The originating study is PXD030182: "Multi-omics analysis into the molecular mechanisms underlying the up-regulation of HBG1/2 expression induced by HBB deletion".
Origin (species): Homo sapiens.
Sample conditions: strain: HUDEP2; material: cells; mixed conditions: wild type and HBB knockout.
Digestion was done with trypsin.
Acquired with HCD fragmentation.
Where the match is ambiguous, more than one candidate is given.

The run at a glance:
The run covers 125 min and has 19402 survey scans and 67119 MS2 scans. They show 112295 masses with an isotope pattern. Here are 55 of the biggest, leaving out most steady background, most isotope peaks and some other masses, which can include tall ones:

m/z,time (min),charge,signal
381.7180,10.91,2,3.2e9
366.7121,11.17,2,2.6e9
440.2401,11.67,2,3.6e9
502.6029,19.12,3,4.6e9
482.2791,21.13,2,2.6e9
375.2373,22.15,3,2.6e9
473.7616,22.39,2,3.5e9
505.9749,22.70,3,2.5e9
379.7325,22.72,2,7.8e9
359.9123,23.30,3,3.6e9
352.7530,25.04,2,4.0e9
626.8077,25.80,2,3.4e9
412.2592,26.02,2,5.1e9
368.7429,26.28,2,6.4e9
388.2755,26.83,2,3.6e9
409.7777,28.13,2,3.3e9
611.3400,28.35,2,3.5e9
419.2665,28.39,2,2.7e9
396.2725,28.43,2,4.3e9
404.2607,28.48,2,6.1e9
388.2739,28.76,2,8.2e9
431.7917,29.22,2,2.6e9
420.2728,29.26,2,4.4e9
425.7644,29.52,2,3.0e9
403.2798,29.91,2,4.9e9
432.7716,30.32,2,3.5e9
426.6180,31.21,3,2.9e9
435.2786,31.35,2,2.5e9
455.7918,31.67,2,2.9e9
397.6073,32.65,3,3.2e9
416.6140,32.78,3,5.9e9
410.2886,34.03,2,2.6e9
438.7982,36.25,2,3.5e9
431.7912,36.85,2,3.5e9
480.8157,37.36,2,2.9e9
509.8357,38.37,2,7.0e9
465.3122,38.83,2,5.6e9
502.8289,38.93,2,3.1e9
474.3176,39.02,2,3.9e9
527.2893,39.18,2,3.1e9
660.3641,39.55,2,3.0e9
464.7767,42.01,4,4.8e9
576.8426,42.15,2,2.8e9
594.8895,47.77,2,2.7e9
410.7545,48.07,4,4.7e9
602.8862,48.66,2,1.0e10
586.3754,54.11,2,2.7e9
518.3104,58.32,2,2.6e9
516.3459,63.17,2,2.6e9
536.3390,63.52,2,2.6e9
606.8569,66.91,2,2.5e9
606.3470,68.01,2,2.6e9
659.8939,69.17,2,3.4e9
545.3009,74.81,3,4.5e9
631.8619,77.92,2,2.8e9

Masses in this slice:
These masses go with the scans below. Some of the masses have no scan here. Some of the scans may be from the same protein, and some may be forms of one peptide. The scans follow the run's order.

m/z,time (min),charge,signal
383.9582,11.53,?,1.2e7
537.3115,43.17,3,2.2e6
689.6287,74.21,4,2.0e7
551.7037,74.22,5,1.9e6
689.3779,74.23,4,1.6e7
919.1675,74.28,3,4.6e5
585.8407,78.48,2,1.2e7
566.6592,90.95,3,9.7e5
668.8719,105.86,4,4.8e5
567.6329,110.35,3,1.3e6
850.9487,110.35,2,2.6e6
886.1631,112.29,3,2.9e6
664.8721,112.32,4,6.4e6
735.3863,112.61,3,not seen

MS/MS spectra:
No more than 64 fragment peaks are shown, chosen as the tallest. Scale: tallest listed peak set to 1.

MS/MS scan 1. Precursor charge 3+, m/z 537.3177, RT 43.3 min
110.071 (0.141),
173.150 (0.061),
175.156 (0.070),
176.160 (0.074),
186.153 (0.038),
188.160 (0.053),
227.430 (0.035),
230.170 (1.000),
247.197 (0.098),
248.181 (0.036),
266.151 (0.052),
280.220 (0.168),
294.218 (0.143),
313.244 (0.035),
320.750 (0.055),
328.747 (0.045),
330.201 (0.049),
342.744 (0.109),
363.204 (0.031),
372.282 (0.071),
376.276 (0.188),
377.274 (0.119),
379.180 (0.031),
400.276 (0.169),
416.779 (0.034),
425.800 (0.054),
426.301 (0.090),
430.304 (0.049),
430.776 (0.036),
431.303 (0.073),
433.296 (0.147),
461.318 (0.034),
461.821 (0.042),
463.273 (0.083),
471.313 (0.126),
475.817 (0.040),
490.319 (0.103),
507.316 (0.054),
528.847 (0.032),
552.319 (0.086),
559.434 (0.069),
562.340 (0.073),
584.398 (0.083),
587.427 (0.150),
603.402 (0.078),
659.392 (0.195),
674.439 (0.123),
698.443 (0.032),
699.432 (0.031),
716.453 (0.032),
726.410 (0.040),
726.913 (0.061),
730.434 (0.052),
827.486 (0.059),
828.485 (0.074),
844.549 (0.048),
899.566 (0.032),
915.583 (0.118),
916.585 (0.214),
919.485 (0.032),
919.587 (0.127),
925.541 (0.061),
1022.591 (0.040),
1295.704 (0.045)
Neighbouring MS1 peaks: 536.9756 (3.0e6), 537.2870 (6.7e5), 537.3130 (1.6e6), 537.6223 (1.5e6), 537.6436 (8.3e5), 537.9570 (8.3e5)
Peak identities: {"y1+ +K[+229.1629]": 376.28, "y2+ +M": 507.32, "b1+ +[+229.1629]-K[+229.1629]": 587.43, "b1++": 294.22, "b3++ +VC[+71.0371]": 430.78, "b5++ +QD": 552.32, "a1+": 559.43, "cleaved tag": 230.17}
Interpretation: [+229.1629]-K[+229.1629]VC[+71.0371]QDMK[+229.1629]
Match confidence: 0.90
Protein: Inactive phospholipase C-like protein 2 (PLCL2, Q9UPR0)

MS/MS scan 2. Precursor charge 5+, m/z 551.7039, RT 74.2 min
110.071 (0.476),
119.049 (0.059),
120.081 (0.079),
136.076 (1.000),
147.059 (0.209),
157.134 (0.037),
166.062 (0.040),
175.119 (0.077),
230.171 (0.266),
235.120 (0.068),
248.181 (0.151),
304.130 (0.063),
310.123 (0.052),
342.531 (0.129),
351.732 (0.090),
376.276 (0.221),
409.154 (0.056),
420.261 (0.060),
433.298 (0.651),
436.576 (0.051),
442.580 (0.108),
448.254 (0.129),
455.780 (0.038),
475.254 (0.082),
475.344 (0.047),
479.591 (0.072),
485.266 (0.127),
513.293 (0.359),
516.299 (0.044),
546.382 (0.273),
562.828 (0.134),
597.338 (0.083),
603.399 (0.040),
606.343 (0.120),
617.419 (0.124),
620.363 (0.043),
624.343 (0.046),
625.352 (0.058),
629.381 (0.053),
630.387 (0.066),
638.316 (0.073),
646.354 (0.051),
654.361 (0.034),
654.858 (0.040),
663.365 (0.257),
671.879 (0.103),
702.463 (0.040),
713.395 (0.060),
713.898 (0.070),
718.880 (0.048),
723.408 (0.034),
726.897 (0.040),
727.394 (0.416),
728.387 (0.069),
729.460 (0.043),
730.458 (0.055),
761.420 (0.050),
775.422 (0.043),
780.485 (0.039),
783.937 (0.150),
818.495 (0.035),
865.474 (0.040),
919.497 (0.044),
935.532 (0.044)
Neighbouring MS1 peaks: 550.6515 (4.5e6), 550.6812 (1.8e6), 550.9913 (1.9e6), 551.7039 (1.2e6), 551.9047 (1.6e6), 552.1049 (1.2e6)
Peak identities: {"y1+ +K[+229.1629]": 376.28, "y2+ +G": 433.30, "y3+ +I": 546.38, "y4+ +A": 617.42, "y5+ +Y": 780.49, "b2+ +[+229.1629]-K[+229.1629]D": 702.46, "b2++": 351.73, "b3++ +H": 420.26, "b4++ +A": 455.78, "b5++ +D": 513.29, "b5+++": 342.53, "b6++ +V": 562.83, "b7++ +S": 606.34, "b8++ +N": 663.37, "b8+++": 442.58, "b9++ +Q": 727.39, "b9+++": 485.27, "b10++ +L": 783.94, "b11++ +Y": 865.47, "b7-H2O++": 597.34, "b8-H2O++": 654.36, "b8-NH3++": 654.86, "b9-NH3++": 718.88, "b10-NH3++": 775.42, "internal-YAC[+71.0371]": 409.15, "imm H": 110.07, "imm Y": 136.08, "cleaved tag": 230.17}
Interpretation: [+229.1629]-K[+229.1629]DHADVSNQLYAC[+71.0371]YAIGK[+229.1629]
Match confidence: 0.90
Protein: V-type proton ATPase subunit B, brain isoform (ATP6V1B2, P21281)

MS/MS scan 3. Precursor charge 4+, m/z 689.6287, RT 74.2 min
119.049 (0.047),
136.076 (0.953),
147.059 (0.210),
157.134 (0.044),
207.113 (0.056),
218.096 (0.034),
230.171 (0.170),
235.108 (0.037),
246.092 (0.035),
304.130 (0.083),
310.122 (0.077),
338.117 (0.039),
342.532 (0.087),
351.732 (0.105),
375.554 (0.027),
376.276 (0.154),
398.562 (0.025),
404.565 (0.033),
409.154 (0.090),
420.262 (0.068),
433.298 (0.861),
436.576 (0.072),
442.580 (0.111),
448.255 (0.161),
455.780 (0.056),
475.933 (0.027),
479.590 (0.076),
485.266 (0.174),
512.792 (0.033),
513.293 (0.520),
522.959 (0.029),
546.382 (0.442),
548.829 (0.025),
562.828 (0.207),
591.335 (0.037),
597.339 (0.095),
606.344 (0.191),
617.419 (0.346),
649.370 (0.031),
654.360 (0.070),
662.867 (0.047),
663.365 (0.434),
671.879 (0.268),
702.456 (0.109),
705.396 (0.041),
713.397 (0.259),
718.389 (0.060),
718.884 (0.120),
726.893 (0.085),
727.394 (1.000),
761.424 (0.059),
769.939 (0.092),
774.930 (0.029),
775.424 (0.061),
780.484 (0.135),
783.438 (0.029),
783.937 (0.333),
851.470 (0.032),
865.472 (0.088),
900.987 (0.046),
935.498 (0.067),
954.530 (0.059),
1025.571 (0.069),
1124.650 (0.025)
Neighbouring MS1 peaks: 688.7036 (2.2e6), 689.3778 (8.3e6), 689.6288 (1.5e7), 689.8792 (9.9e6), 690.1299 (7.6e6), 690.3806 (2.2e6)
Peak identities: {"y1+ +K[+229.1629]": 376.28, "y2+ +G": 433.30, "y3+ +I": 546.38, "y4+ +A": 617.42, "y5+ +Y": 780.48, "y6+ +C[+71.0371]": 954.53, "b2+ +[+229.1629]-K[+229.1629]D": 702.46, "b2++": 351.73, "b3++ +H": 420.26, "b4++ +A": 455.78, "b5+ +D": 1025.57, "b5++": 513.29, "b5+++": 342.53, "b6+ +V": 1124.65, "b6++": 562.83, "b6+++": 375.55, "b7++ +S": 606.34, "b7+++": 404.57, "b8++ +N": 663.37, "b8+++": 442.58, "b9++ +Q": 727.39, "b9+++": 485.27, "b10++ +L": 783.94, "b10+++": 522.96, "b11++ +Y": 865.47, "b12++ +A": 900.99, "b7-H2O++": 597.34, "b8-H2O++": 654.36, "b9-H2O++": 718.39, "b9-NH3++": 718.88, "b10-H2O++": 774.93, "b10-NH3++": 775.42, "internal-YA-CO": 207.11, "internal-AC[+71.0371]-CO": 218.10, "internal-YA": 235.11, "internal-AC[+71.0371]": 246.09, "internal-C[+71.0371]Y-CO": 310.12, "internal-C[+71.0371]Y": 338.12, "internal-YAC[+71.0371]": 409.15, "imm Y": 136.08, "cleaved tag": 230.17}
Interpretation: [+229.1629]-K[+229.1629]DHADVSNQLYAC[+71.0371]YAIGK[+229.1629] isolated at M+1
Match confidence: 0.90
Protein: V-type proton ATPase subunit B, brain isoform (ATP6V1B2, P21281)

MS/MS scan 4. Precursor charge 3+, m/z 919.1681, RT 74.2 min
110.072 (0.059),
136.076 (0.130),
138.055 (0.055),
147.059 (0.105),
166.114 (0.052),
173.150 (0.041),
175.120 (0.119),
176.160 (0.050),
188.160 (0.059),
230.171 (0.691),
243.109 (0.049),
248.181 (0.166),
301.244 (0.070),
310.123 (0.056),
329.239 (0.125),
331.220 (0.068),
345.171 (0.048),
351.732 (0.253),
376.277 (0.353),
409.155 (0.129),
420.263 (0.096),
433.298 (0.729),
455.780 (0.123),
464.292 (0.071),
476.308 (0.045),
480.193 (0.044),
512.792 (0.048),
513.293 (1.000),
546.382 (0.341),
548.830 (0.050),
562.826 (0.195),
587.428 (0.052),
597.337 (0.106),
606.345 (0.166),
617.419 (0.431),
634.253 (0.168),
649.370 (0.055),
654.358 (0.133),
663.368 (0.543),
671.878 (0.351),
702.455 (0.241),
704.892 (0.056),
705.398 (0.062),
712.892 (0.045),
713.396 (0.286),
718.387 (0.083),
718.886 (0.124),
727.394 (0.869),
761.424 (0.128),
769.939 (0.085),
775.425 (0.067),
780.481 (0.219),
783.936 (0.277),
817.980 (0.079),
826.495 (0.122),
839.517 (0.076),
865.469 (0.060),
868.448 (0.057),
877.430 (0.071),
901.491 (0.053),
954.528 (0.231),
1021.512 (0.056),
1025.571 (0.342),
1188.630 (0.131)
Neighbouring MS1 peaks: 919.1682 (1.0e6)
Peak identities: {"y1+ +K[+229.1629]": 376.28, "y2+ +G": 433.30, "y3+ +I": 546.38, "y4+ +A": 617.42, "y5+ +Y": 780.48, "y6+ +C[+71.0371]": 954.53, "y8+ +YA": 1188.63, "b1+ +[+229.1629]-K[+229.1629]": 587.43, "b2+ +D": 702.46, "b2++": 351.73, "b3+ +H": 839.52, "b3++": 420.26, "b4++ +A": 455.78, "b5+ +D": 1025.57, "b5++": 513.29, "b6++ +V": 562.83, "b7++ +S": 606.35, "b8++ +N": 663.37, "b9++ +Q": 727.39, "b10++ +L": 783.94, "b11++ +Y": 865.47, "b7-H2O++": 597.34, "b8-H2O++": 654.36, "b9-H2O++": 718.39, "b9-NH3++": 718.89, "b10-NH3++": 775.43, "internal-NQ": 243.11, "internal-YAC[+71.0371]": 409.16, "internal-AC[+71.0371]YA": 480.19, "imm H": 110.07, "imm Y": 136.08, "cleaved tag": 230.17}
Interpretation: [+229.1629]-K[+229.1629]DHADVSNQLYAC[+71.0371]YAIGK[+229.1629] isolated at M+1
Match confidence: 0.90
Protein: V-type proton ATPase subunit B, brain isoform (ATP6V1B2, P21281)

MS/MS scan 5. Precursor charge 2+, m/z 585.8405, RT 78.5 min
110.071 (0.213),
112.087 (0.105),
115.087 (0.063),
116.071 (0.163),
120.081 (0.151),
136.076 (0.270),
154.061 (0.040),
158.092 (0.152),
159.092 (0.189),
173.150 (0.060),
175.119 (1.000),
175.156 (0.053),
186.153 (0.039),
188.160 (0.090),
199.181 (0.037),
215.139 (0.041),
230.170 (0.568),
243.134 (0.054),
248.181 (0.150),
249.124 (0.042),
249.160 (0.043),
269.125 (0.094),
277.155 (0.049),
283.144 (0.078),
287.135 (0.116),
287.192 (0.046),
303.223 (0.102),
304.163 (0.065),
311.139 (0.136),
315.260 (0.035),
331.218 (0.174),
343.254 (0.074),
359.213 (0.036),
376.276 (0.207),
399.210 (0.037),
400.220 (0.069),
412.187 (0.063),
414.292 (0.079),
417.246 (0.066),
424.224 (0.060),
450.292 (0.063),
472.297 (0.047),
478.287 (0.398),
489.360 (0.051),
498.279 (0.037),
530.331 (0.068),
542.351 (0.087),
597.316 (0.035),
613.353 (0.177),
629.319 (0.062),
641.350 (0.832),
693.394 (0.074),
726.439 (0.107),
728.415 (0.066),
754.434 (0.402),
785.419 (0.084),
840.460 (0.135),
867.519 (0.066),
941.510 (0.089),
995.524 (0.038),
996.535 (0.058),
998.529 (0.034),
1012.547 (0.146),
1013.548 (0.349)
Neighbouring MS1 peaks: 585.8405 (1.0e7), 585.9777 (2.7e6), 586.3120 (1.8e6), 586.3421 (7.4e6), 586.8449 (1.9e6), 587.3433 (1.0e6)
Peak identities: {"y1+ +R": 175.12, "y2+ +E": 304.16, "y3+ +I": 417.25, "y4+ +I": 530.33, "y5+ +Y": 693.39, "y6+ +F": 840.46, "b1+ +(+229.16)-T": 331.22, "b2+ +F": 478.29, "b3+ +Y": 641.35, "b4+ +I": 754.43, "b5+ +I": 867.52, "y1-NH3+": 158.09, "y2-NH3+": 287.14, "y3-NH3+": 400.22, "a1+": 303.22, "a2+": 450.29, "a3+": 613.35, "a4+": 726.44, "internal-IE-CO": 215.14, "internal-IE": 243.13, "internal-YI-CO": 249.16, "internal-YI": 277.16, "internal-FY-CO": 283.14, "internal-FY": 311.14, "internal-FYI": 424.22, "imm R-NH3": 112.09, "imm F": 120.08, "imm Y": 136.08, "cleaved tag": 230.17}
Interpretation: (+229.16)-TFYIIER
Match confidence: 0.99
Protein: Trafficking protein particle complex subunit 5 (TRAPPC5, Q8IUR0)

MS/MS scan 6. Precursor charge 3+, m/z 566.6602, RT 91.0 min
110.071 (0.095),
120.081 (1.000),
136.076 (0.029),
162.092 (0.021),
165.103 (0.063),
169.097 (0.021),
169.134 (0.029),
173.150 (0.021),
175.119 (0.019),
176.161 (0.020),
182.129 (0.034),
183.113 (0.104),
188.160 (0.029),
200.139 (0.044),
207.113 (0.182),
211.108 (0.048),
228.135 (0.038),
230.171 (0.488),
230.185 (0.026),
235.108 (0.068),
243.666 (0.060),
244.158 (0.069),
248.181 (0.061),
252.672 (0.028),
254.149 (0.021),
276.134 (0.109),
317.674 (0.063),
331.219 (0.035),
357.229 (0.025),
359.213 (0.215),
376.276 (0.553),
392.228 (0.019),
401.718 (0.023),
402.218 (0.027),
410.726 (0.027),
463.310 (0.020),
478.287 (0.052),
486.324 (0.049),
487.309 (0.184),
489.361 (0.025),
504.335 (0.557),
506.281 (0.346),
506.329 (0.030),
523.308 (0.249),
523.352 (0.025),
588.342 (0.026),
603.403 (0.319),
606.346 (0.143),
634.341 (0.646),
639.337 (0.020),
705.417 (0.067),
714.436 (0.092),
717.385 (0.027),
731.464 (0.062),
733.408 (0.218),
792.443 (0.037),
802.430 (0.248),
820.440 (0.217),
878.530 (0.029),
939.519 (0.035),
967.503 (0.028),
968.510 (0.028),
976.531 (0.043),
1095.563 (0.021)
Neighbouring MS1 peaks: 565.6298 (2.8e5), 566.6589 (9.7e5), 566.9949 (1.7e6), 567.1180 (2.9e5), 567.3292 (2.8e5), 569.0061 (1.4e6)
Peak identities: {"y1+ +K(+229.16)": 376.28, "y2+ +Q": 504.34, "y2++": 252.67, "y3+ +V": 603.40, "y4+ +Q": 731.46, "y5+ +F": 878.53, "b1+ +(+229.16)-E": 359.21, "b2+ +F": 506.28, "b3+ +Q": 634.34, "b4+ +V": 733.41, "b5+ +S": 820.44, "b6+ +F": 967.50, "b7+ +Q": 1095.56, "y2-H2O+": 486.32, "y2-NH3+": 487.31, "y2-NH3++": 244.16, "y4-NH3+": 714.44, "b5-H2O+": 802.43, "a1+": 331.22, "a2+": 478.29, "a3+": 606.35, "a4+": 705.42, "a5+": 792.44, "a6+": 939.52, "internal-QV-CO": 200.14, "internal-SF-CO": 207.11, "internal-QV": 228.14, "internal-SF": 235.11, "internal-FQ": 276.13, "imm F": 120.08, "cleaved tag": 230.17, "b6+ M+1": 968.51}
Interpretation: (+229.16)-EFQVSFQVQK(+229.16)
Match confidence: 0.99
Protein: Inactive phospholipase C-like protein 2 (PLCL2, Q9UPR0)

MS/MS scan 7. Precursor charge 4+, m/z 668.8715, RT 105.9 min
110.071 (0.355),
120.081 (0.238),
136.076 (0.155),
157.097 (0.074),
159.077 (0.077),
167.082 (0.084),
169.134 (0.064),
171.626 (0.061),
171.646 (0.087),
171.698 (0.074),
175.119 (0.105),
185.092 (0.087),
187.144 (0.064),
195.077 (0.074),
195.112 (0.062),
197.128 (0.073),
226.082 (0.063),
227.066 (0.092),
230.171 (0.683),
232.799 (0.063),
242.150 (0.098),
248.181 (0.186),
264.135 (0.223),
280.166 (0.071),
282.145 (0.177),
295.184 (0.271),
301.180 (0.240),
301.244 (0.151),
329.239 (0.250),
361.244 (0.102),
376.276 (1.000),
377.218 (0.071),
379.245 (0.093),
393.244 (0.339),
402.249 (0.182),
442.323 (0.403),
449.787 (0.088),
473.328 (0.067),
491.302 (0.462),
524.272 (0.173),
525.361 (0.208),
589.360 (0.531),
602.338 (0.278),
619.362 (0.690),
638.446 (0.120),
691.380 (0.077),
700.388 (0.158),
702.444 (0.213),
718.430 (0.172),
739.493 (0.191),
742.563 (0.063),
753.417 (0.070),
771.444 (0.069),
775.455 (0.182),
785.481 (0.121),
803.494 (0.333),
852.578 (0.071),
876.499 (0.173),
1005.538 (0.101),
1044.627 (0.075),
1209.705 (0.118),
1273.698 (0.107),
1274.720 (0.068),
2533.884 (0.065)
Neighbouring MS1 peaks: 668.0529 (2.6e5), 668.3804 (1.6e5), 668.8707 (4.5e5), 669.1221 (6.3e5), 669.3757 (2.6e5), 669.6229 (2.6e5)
Peak identities: {"y1+ +K(+229.16)": 376.28, "y2+ +D": 491.30, "y3+ +Q": 619.36, "y4+ +V": 718.43, "y5+ +G": 775.46, "y6+ +T": 876.50, "y7+ +E": 1005.54, "y11++": 700.39, "b1+ +(+229.16)-V": 329.24, "b2+ +L": 442.32, "b3+ +M(+15.99)": 589.36, "b4+ +L": 702.44, "b5+ +T": 803.49, "b7+ +LQ": 1044.63, "b9+ +ND": 1273.70, "y3-NH3+": 602.34, "y3-H2O++": 301.18, "y11-H2O++": 691.38, "b3-CH4SO+": 525.36, "b4-CH4SO+": 638.45, "b5-CH4SO+": 739.49, "b5-H2O+": 785.48, "b6-CH4SO+": 852.58, "b9-CH4SO+": 1209.71, "a1+": 301.24, "internal-GV": 157.10, "internal-TG": 159.08, "internal-PS-H2O": 167.08, "internal-PS": 185.09, "internal-PP": 195.11, "internal-LQ": 242.15, "internal-PPS-H2O": 264.14, "internal-PPS": 282.15, "internal-PPSLE": 524.27, "cleaved tag": 230.17}
Interpretation: (+229.16)-VLM(+15.99)LTLQNDPPSLETGVQDK(+229.16)
Match confidence: 0.99
Protein: Serine/threonine-protein kinase OSR1 (OXSR1, O95747)

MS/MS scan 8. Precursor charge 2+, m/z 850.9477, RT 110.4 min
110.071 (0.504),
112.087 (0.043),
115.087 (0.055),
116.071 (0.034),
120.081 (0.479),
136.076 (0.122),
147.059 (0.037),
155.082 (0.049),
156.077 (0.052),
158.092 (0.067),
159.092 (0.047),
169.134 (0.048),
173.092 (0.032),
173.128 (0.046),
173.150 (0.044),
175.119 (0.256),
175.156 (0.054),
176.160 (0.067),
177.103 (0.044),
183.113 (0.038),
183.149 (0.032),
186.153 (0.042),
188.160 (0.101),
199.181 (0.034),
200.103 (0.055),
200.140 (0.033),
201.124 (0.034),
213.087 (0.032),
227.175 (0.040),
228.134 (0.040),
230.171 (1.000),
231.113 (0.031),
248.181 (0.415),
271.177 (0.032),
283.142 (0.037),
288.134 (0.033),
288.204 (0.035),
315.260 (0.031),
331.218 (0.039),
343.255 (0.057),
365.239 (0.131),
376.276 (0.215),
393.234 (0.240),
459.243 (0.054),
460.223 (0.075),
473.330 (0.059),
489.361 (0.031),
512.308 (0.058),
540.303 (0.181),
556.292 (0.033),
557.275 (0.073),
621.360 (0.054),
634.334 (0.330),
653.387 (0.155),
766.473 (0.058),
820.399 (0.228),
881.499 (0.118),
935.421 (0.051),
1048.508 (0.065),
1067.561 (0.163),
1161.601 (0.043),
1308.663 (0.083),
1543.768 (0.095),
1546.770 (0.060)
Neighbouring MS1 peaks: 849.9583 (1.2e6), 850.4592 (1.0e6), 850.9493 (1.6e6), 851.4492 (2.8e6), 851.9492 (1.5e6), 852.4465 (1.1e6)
Peak identities: {"y1+ +R": 175.12, "y2+ +L": 288.20, "y5+ +MQS": 634.33, "y7+ +AD": 820.40, "y8+ +D": 935.42, "y9+ +L": 1048.51, "y10+ +L": 1161.60, "y11+ +F": 1308.66, "b1+ +(+229.16)-Y": 393.23, "b2+ +F": 540.30, "b3+ +L": 653.39, "b4+ +L": 766.47, "b5+ +D": 881.50, "b7+ +AD": 1067.56, "y1-NH3+": 158.09, "y2-NH3+": 271.18, "a1+": 365.24, "a2+": 512.31, "internal-SL-CO": 173.13, "internal-SL-H2O": 183.11, "internal-LL-CO": 199.18, "internal-SL": 201.12, "internal-LL": 227.18, "internal-MQSL": 460.22, "imm R-NH3": 112.09, "imm F": 120.08, "imm Y": 136.08, "cleaved tag": 230.17}
Interpretation: (+229.16)-YFLLDADMQSLR
Match confidence: 0.99
Protein: Inactive phospholipase C-like protein 2 (PLCL2, Q9UPR0)

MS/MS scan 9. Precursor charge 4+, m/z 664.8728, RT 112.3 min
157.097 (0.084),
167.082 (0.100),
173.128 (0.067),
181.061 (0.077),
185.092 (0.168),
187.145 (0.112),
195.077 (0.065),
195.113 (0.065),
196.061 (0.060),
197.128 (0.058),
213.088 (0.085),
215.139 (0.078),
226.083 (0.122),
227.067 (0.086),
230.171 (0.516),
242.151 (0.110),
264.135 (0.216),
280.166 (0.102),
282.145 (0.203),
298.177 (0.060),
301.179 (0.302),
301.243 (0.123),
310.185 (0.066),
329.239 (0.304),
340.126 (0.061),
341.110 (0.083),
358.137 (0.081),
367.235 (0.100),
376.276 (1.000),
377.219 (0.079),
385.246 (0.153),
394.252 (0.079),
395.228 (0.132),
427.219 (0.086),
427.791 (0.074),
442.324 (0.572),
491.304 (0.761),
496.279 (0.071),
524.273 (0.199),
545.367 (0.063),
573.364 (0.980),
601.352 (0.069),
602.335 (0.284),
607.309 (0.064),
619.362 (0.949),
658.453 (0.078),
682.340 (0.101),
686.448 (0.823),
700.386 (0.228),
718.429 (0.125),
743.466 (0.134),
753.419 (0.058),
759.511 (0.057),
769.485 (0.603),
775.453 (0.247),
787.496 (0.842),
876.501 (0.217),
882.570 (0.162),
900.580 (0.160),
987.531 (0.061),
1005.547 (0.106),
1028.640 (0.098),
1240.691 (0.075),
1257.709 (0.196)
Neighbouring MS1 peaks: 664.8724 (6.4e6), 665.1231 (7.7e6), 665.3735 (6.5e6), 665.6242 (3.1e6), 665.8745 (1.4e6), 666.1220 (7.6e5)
Relative to scan 7, the neutral mass is about 15.99 Da lighter. The peaks in common include scan 7's y1+, y2+, y3+, y4+, y5+, y6+, y7+ and y11++. Moved by the same mass: that scan's b3+ to 573.36, b4+ to 686.45, b5+ to 787.50, b7+ to 1028.64, b9+ to 1257.71.
Peak identities: {"y1+ +K(+229.16)": 376.28, "y2+ +D": 491.30, "y3+ +Q": 619.36, "y3++": 310.19, "y4+ +V": 718.43, "y5+ +G": 775.45, "y6+ +T": 876.50, "y7+ +E": 1005.55, "y11++": 700.39, "b1+ +(+229.16)-V": 329.24, "b2+ +L": 442.32, "b3+ +M": 573.36, "b4+ +L": 686.45, "b5+ +T": 787.50, "b6+ +L": 900.58, "b7+ +Q": 1028.64, "b9+ +ND": 1257.71, "y3-H2O+": 601.35, "y3-NH3+": 602.34, "y3-H2O++": 301.18, "y7-H2O+": 987.53, "b5-H2O+": 769.49, "b6-H2O+": 882.57, "b9-NH3+": 1240.69, "a1+": 301.24, "a3+": 545.37, "a4+": 658.45, "internal-GV": 157.10, "internal-PS-H2O": 167.08, "internal-PS": 185.09, "internal-LT-CO": 187.15, "internal-PP": 195.11, "internal-LT-H2O": 197.13, "internal-DP": 213.09, "internal-LT": 215.14, "internal-LQ": 242.15, "internal-PPS-H2O": 264.14, "internal-PSL-H2O": 280.17, "internal-PPS": 282.15, "internal-PSL": 298.18, "internal-QND": 358.14, "internal-PPSL": 395.23, "internal-PSLE": 427.22, "internal-PPSLE": 524.27, "cleaved tag": 230.17}
Interpretation: (+229.16)-VLMLTLQNDPPSLETGVQDK(+229.16)
Match confidence: 0.99
Protein: Serine/threonine-protein kinase OSR1 (OXSR1, O95747)

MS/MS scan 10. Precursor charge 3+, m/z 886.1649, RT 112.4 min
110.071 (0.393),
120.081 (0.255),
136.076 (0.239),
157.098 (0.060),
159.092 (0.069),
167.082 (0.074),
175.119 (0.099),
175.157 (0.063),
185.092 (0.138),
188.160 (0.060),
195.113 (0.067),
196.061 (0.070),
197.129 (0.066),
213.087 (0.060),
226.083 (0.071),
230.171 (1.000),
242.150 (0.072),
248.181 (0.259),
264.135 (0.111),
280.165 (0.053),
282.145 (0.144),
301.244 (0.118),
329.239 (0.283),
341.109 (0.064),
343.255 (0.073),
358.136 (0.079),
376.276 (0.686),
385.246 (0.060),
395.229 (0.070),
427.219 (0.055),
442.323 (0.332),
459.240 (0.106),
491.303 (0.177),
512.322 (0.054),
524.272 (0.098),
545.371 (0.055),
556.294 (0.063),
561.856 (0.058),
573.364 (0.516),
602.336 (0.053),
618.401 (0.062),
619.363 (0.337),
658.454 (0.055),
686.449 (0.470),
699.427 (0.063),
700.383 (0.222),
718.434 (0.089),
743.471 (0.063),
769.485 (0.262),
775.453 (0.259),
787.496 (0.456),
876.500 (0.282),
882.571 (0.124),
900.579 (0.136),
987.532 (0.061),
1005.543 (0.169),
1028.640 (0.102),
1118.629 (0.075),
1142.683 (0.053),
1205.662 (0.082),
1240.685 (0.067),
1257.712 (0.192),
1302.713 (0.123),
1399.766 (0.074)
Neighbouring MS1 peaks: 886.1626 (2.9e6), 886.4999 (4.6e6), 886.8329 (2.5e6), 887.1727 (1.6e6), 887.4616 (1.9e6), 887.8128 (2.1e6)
Same neutral mass as scan 9, at another charge and at about the same time. The peaks in common include that scan's y1+, y2+, y3+, y4+, y5+, y6+, y7+ and y11++.
Peak identities: {"y1+ +K(+229.16)": 376.28, "y2+ +D": 491.30, "y3+ +Q": 619.36, "y4+ +V": 718.43, "y5+ +G": 775.45, "y6+ +T": 876.50, "y7+ +E": 1005.54, "y8+ +L": 1118.63, "y9+ +S": 1205.66, "y10+ +P": 1302.71, "y11+ +P": 1399.77, "y11++": 700.38, "b1+ +(+229.16)-V": 329.24, "b2+ +L": 442.32, "b3+ +M": 573.36, "b4+ +L": 686.45, "b5+ +T": 787.50, "b6+ +L": 900.58, "b7+ +Q": 1028.64, "b8+ +N": 1142.68, "b9+ +D": 1257.71, "y3-NH3+": 602.34, "y7-H2O+": 987.53, "b5-H2O+": 769.49, "b6-H2O+": 882.57, "b9-NH3+": 1240.69, "a1+": 301.24, "a3+": 545.37, "a4+": 658.45, "internal-GV": 157.10, "internal-PS-H2O": 167.08, "internal-PS": 185.09, "internal-PP": 195.11, "internal-DP": 213.09, "internal-LQ": 242.15, "internal-PPS-H2O": 264.14, "internal-PPS": 282.15, "internal-QND": 358.14, "internal-PPSL": 395.23, "internal-PSLE": 427.22, "internal-PPSLE": 524.27, "cleaved tag": 230.17}
Interpretation: (+229.16)-VLMLTLQNDPPSLETGVQDK(+229.16)
Match confidence: 0.99
Protein: Serine/threonine-protein kinase OSR1 (OXSR1, O95747)

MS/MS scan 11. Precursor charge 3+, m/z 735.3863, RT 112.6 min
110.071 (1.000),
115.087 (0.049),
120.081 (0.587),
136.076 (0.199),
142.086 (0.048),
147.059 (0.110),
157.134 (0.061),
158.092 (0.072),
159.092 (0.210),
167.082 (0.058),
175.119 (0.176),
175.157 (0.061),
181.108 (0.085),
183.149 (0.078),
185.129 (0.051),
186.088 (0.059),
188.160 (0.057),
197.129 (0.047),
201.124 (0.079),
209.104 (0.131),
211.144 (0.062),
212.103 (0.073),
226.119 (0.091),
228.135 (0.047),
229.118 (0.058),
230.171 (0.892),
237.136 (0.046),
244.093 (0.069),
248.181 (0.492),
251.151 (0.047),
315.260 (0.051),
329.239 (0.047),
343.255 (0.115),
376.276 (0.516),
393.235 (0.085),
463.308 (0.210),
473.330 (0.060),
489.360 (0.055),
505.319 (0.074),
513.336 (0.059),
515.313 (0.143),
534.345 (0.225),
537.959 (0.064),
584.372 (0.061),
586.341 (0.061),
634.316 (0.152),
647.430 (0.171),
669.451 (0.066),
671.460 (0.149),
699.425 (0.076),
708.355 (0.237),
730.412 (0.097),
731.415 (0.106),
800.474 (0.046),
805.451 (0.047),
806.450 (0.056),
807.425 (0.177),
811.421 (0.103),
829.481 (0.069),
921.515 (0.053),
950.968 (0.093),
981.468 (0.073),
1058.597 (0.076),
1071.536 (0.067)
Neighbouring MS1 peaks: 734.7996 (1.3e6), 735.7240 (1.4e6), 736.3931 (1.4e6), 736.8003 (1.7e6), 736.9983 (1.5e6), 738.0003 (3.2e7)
Peak identities: {"y1+ +K[+229.1629]": 376.28, "y2+ +S": 463.31, "y3+ +A": 534.35, "y4+ +L": 647.43, "b1+ +[+229.1629]-Y": 393.24, "b3+ +WE": 708.36, "b4+ +V": 807.43, "b5+ +C[+71.0371]": 981.47, "imm F": 120.08, "imm Y": 136.08, "imm W": 159.09, "cleaved tag": 230.17}
Interpretation: [+229.1629]-YWEVC[+71.0371]SFNEVLASK[+229.1629]
Match confidence: 0.90
Protein: Inactive phospholipase C-like protein 2 (PLCL2, Q9UPR0)

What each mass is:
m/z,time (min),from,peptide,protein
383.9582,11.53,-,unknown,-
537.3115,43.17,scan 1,[+229.1629]-K[+229.1629]VC[+71.0371]QDMK[+229.1629],PLCL2
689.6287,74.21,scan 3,[+229.1629]-K[+229.1629]DHADVSNQLYAC[+71.0371]YAIGK[+229.1629] isolated at M+1,ATP6V1B2
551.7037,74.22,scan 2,[+229.1629]-K[+229.1629]DHADVSNQLYAC[+71.0371]YAIGK[+229.1629],ATP6V1B2
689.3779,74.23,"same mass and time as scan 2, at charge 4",[+229.1629]-K[+229.1629]DHADVSNQLYAC[+71.0371]YAIGK[+229.1629],ATP6V1B2
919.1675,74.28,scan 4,[+229.1629]-K[+229.1629]DHADVSNQLYAC[+71.0371]YAIGK[+229.1629] isolated at M+1,ATP6V1B2
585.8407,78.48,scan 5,(+229.16)-TFYIIER,TRAPPC5
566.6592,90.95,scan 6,(+229.16)-EFQVSFQVQK(+229.16),PLCL2
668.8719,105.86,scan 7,(+229.16)-VLM(+15.99)LTLQNDPPSLETGVQDK(+229.16),OXSR1
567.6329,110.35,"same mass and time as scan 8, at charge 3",(+229.16)-YFLLDADMQSLR,PLCL2
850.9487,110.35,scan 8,(+229.16)-YFLLDADMQSLR,PLCL2
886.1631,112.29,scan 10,(+229.16)-VLMLTLQNDPPSLETGVQDK(+229.16),OXSR1
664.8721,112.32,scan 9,(+229.16)-VLMLTLQNDPPSLETGVQDK(+229.16),OXSR1
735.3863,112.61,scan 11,[+229.1629]-YWEVC[+71.0371]SFNEVLASK[+229.1629],PLCL2

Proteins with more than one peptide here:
- Scans 1, 6, 8 and 11: 4 peptides of Inactive phospholipase C-like protein 2 (PLCL2, Q9UPR0). These scans cover residues 162-173, 423-429 and 632-655 of its 1127 residues.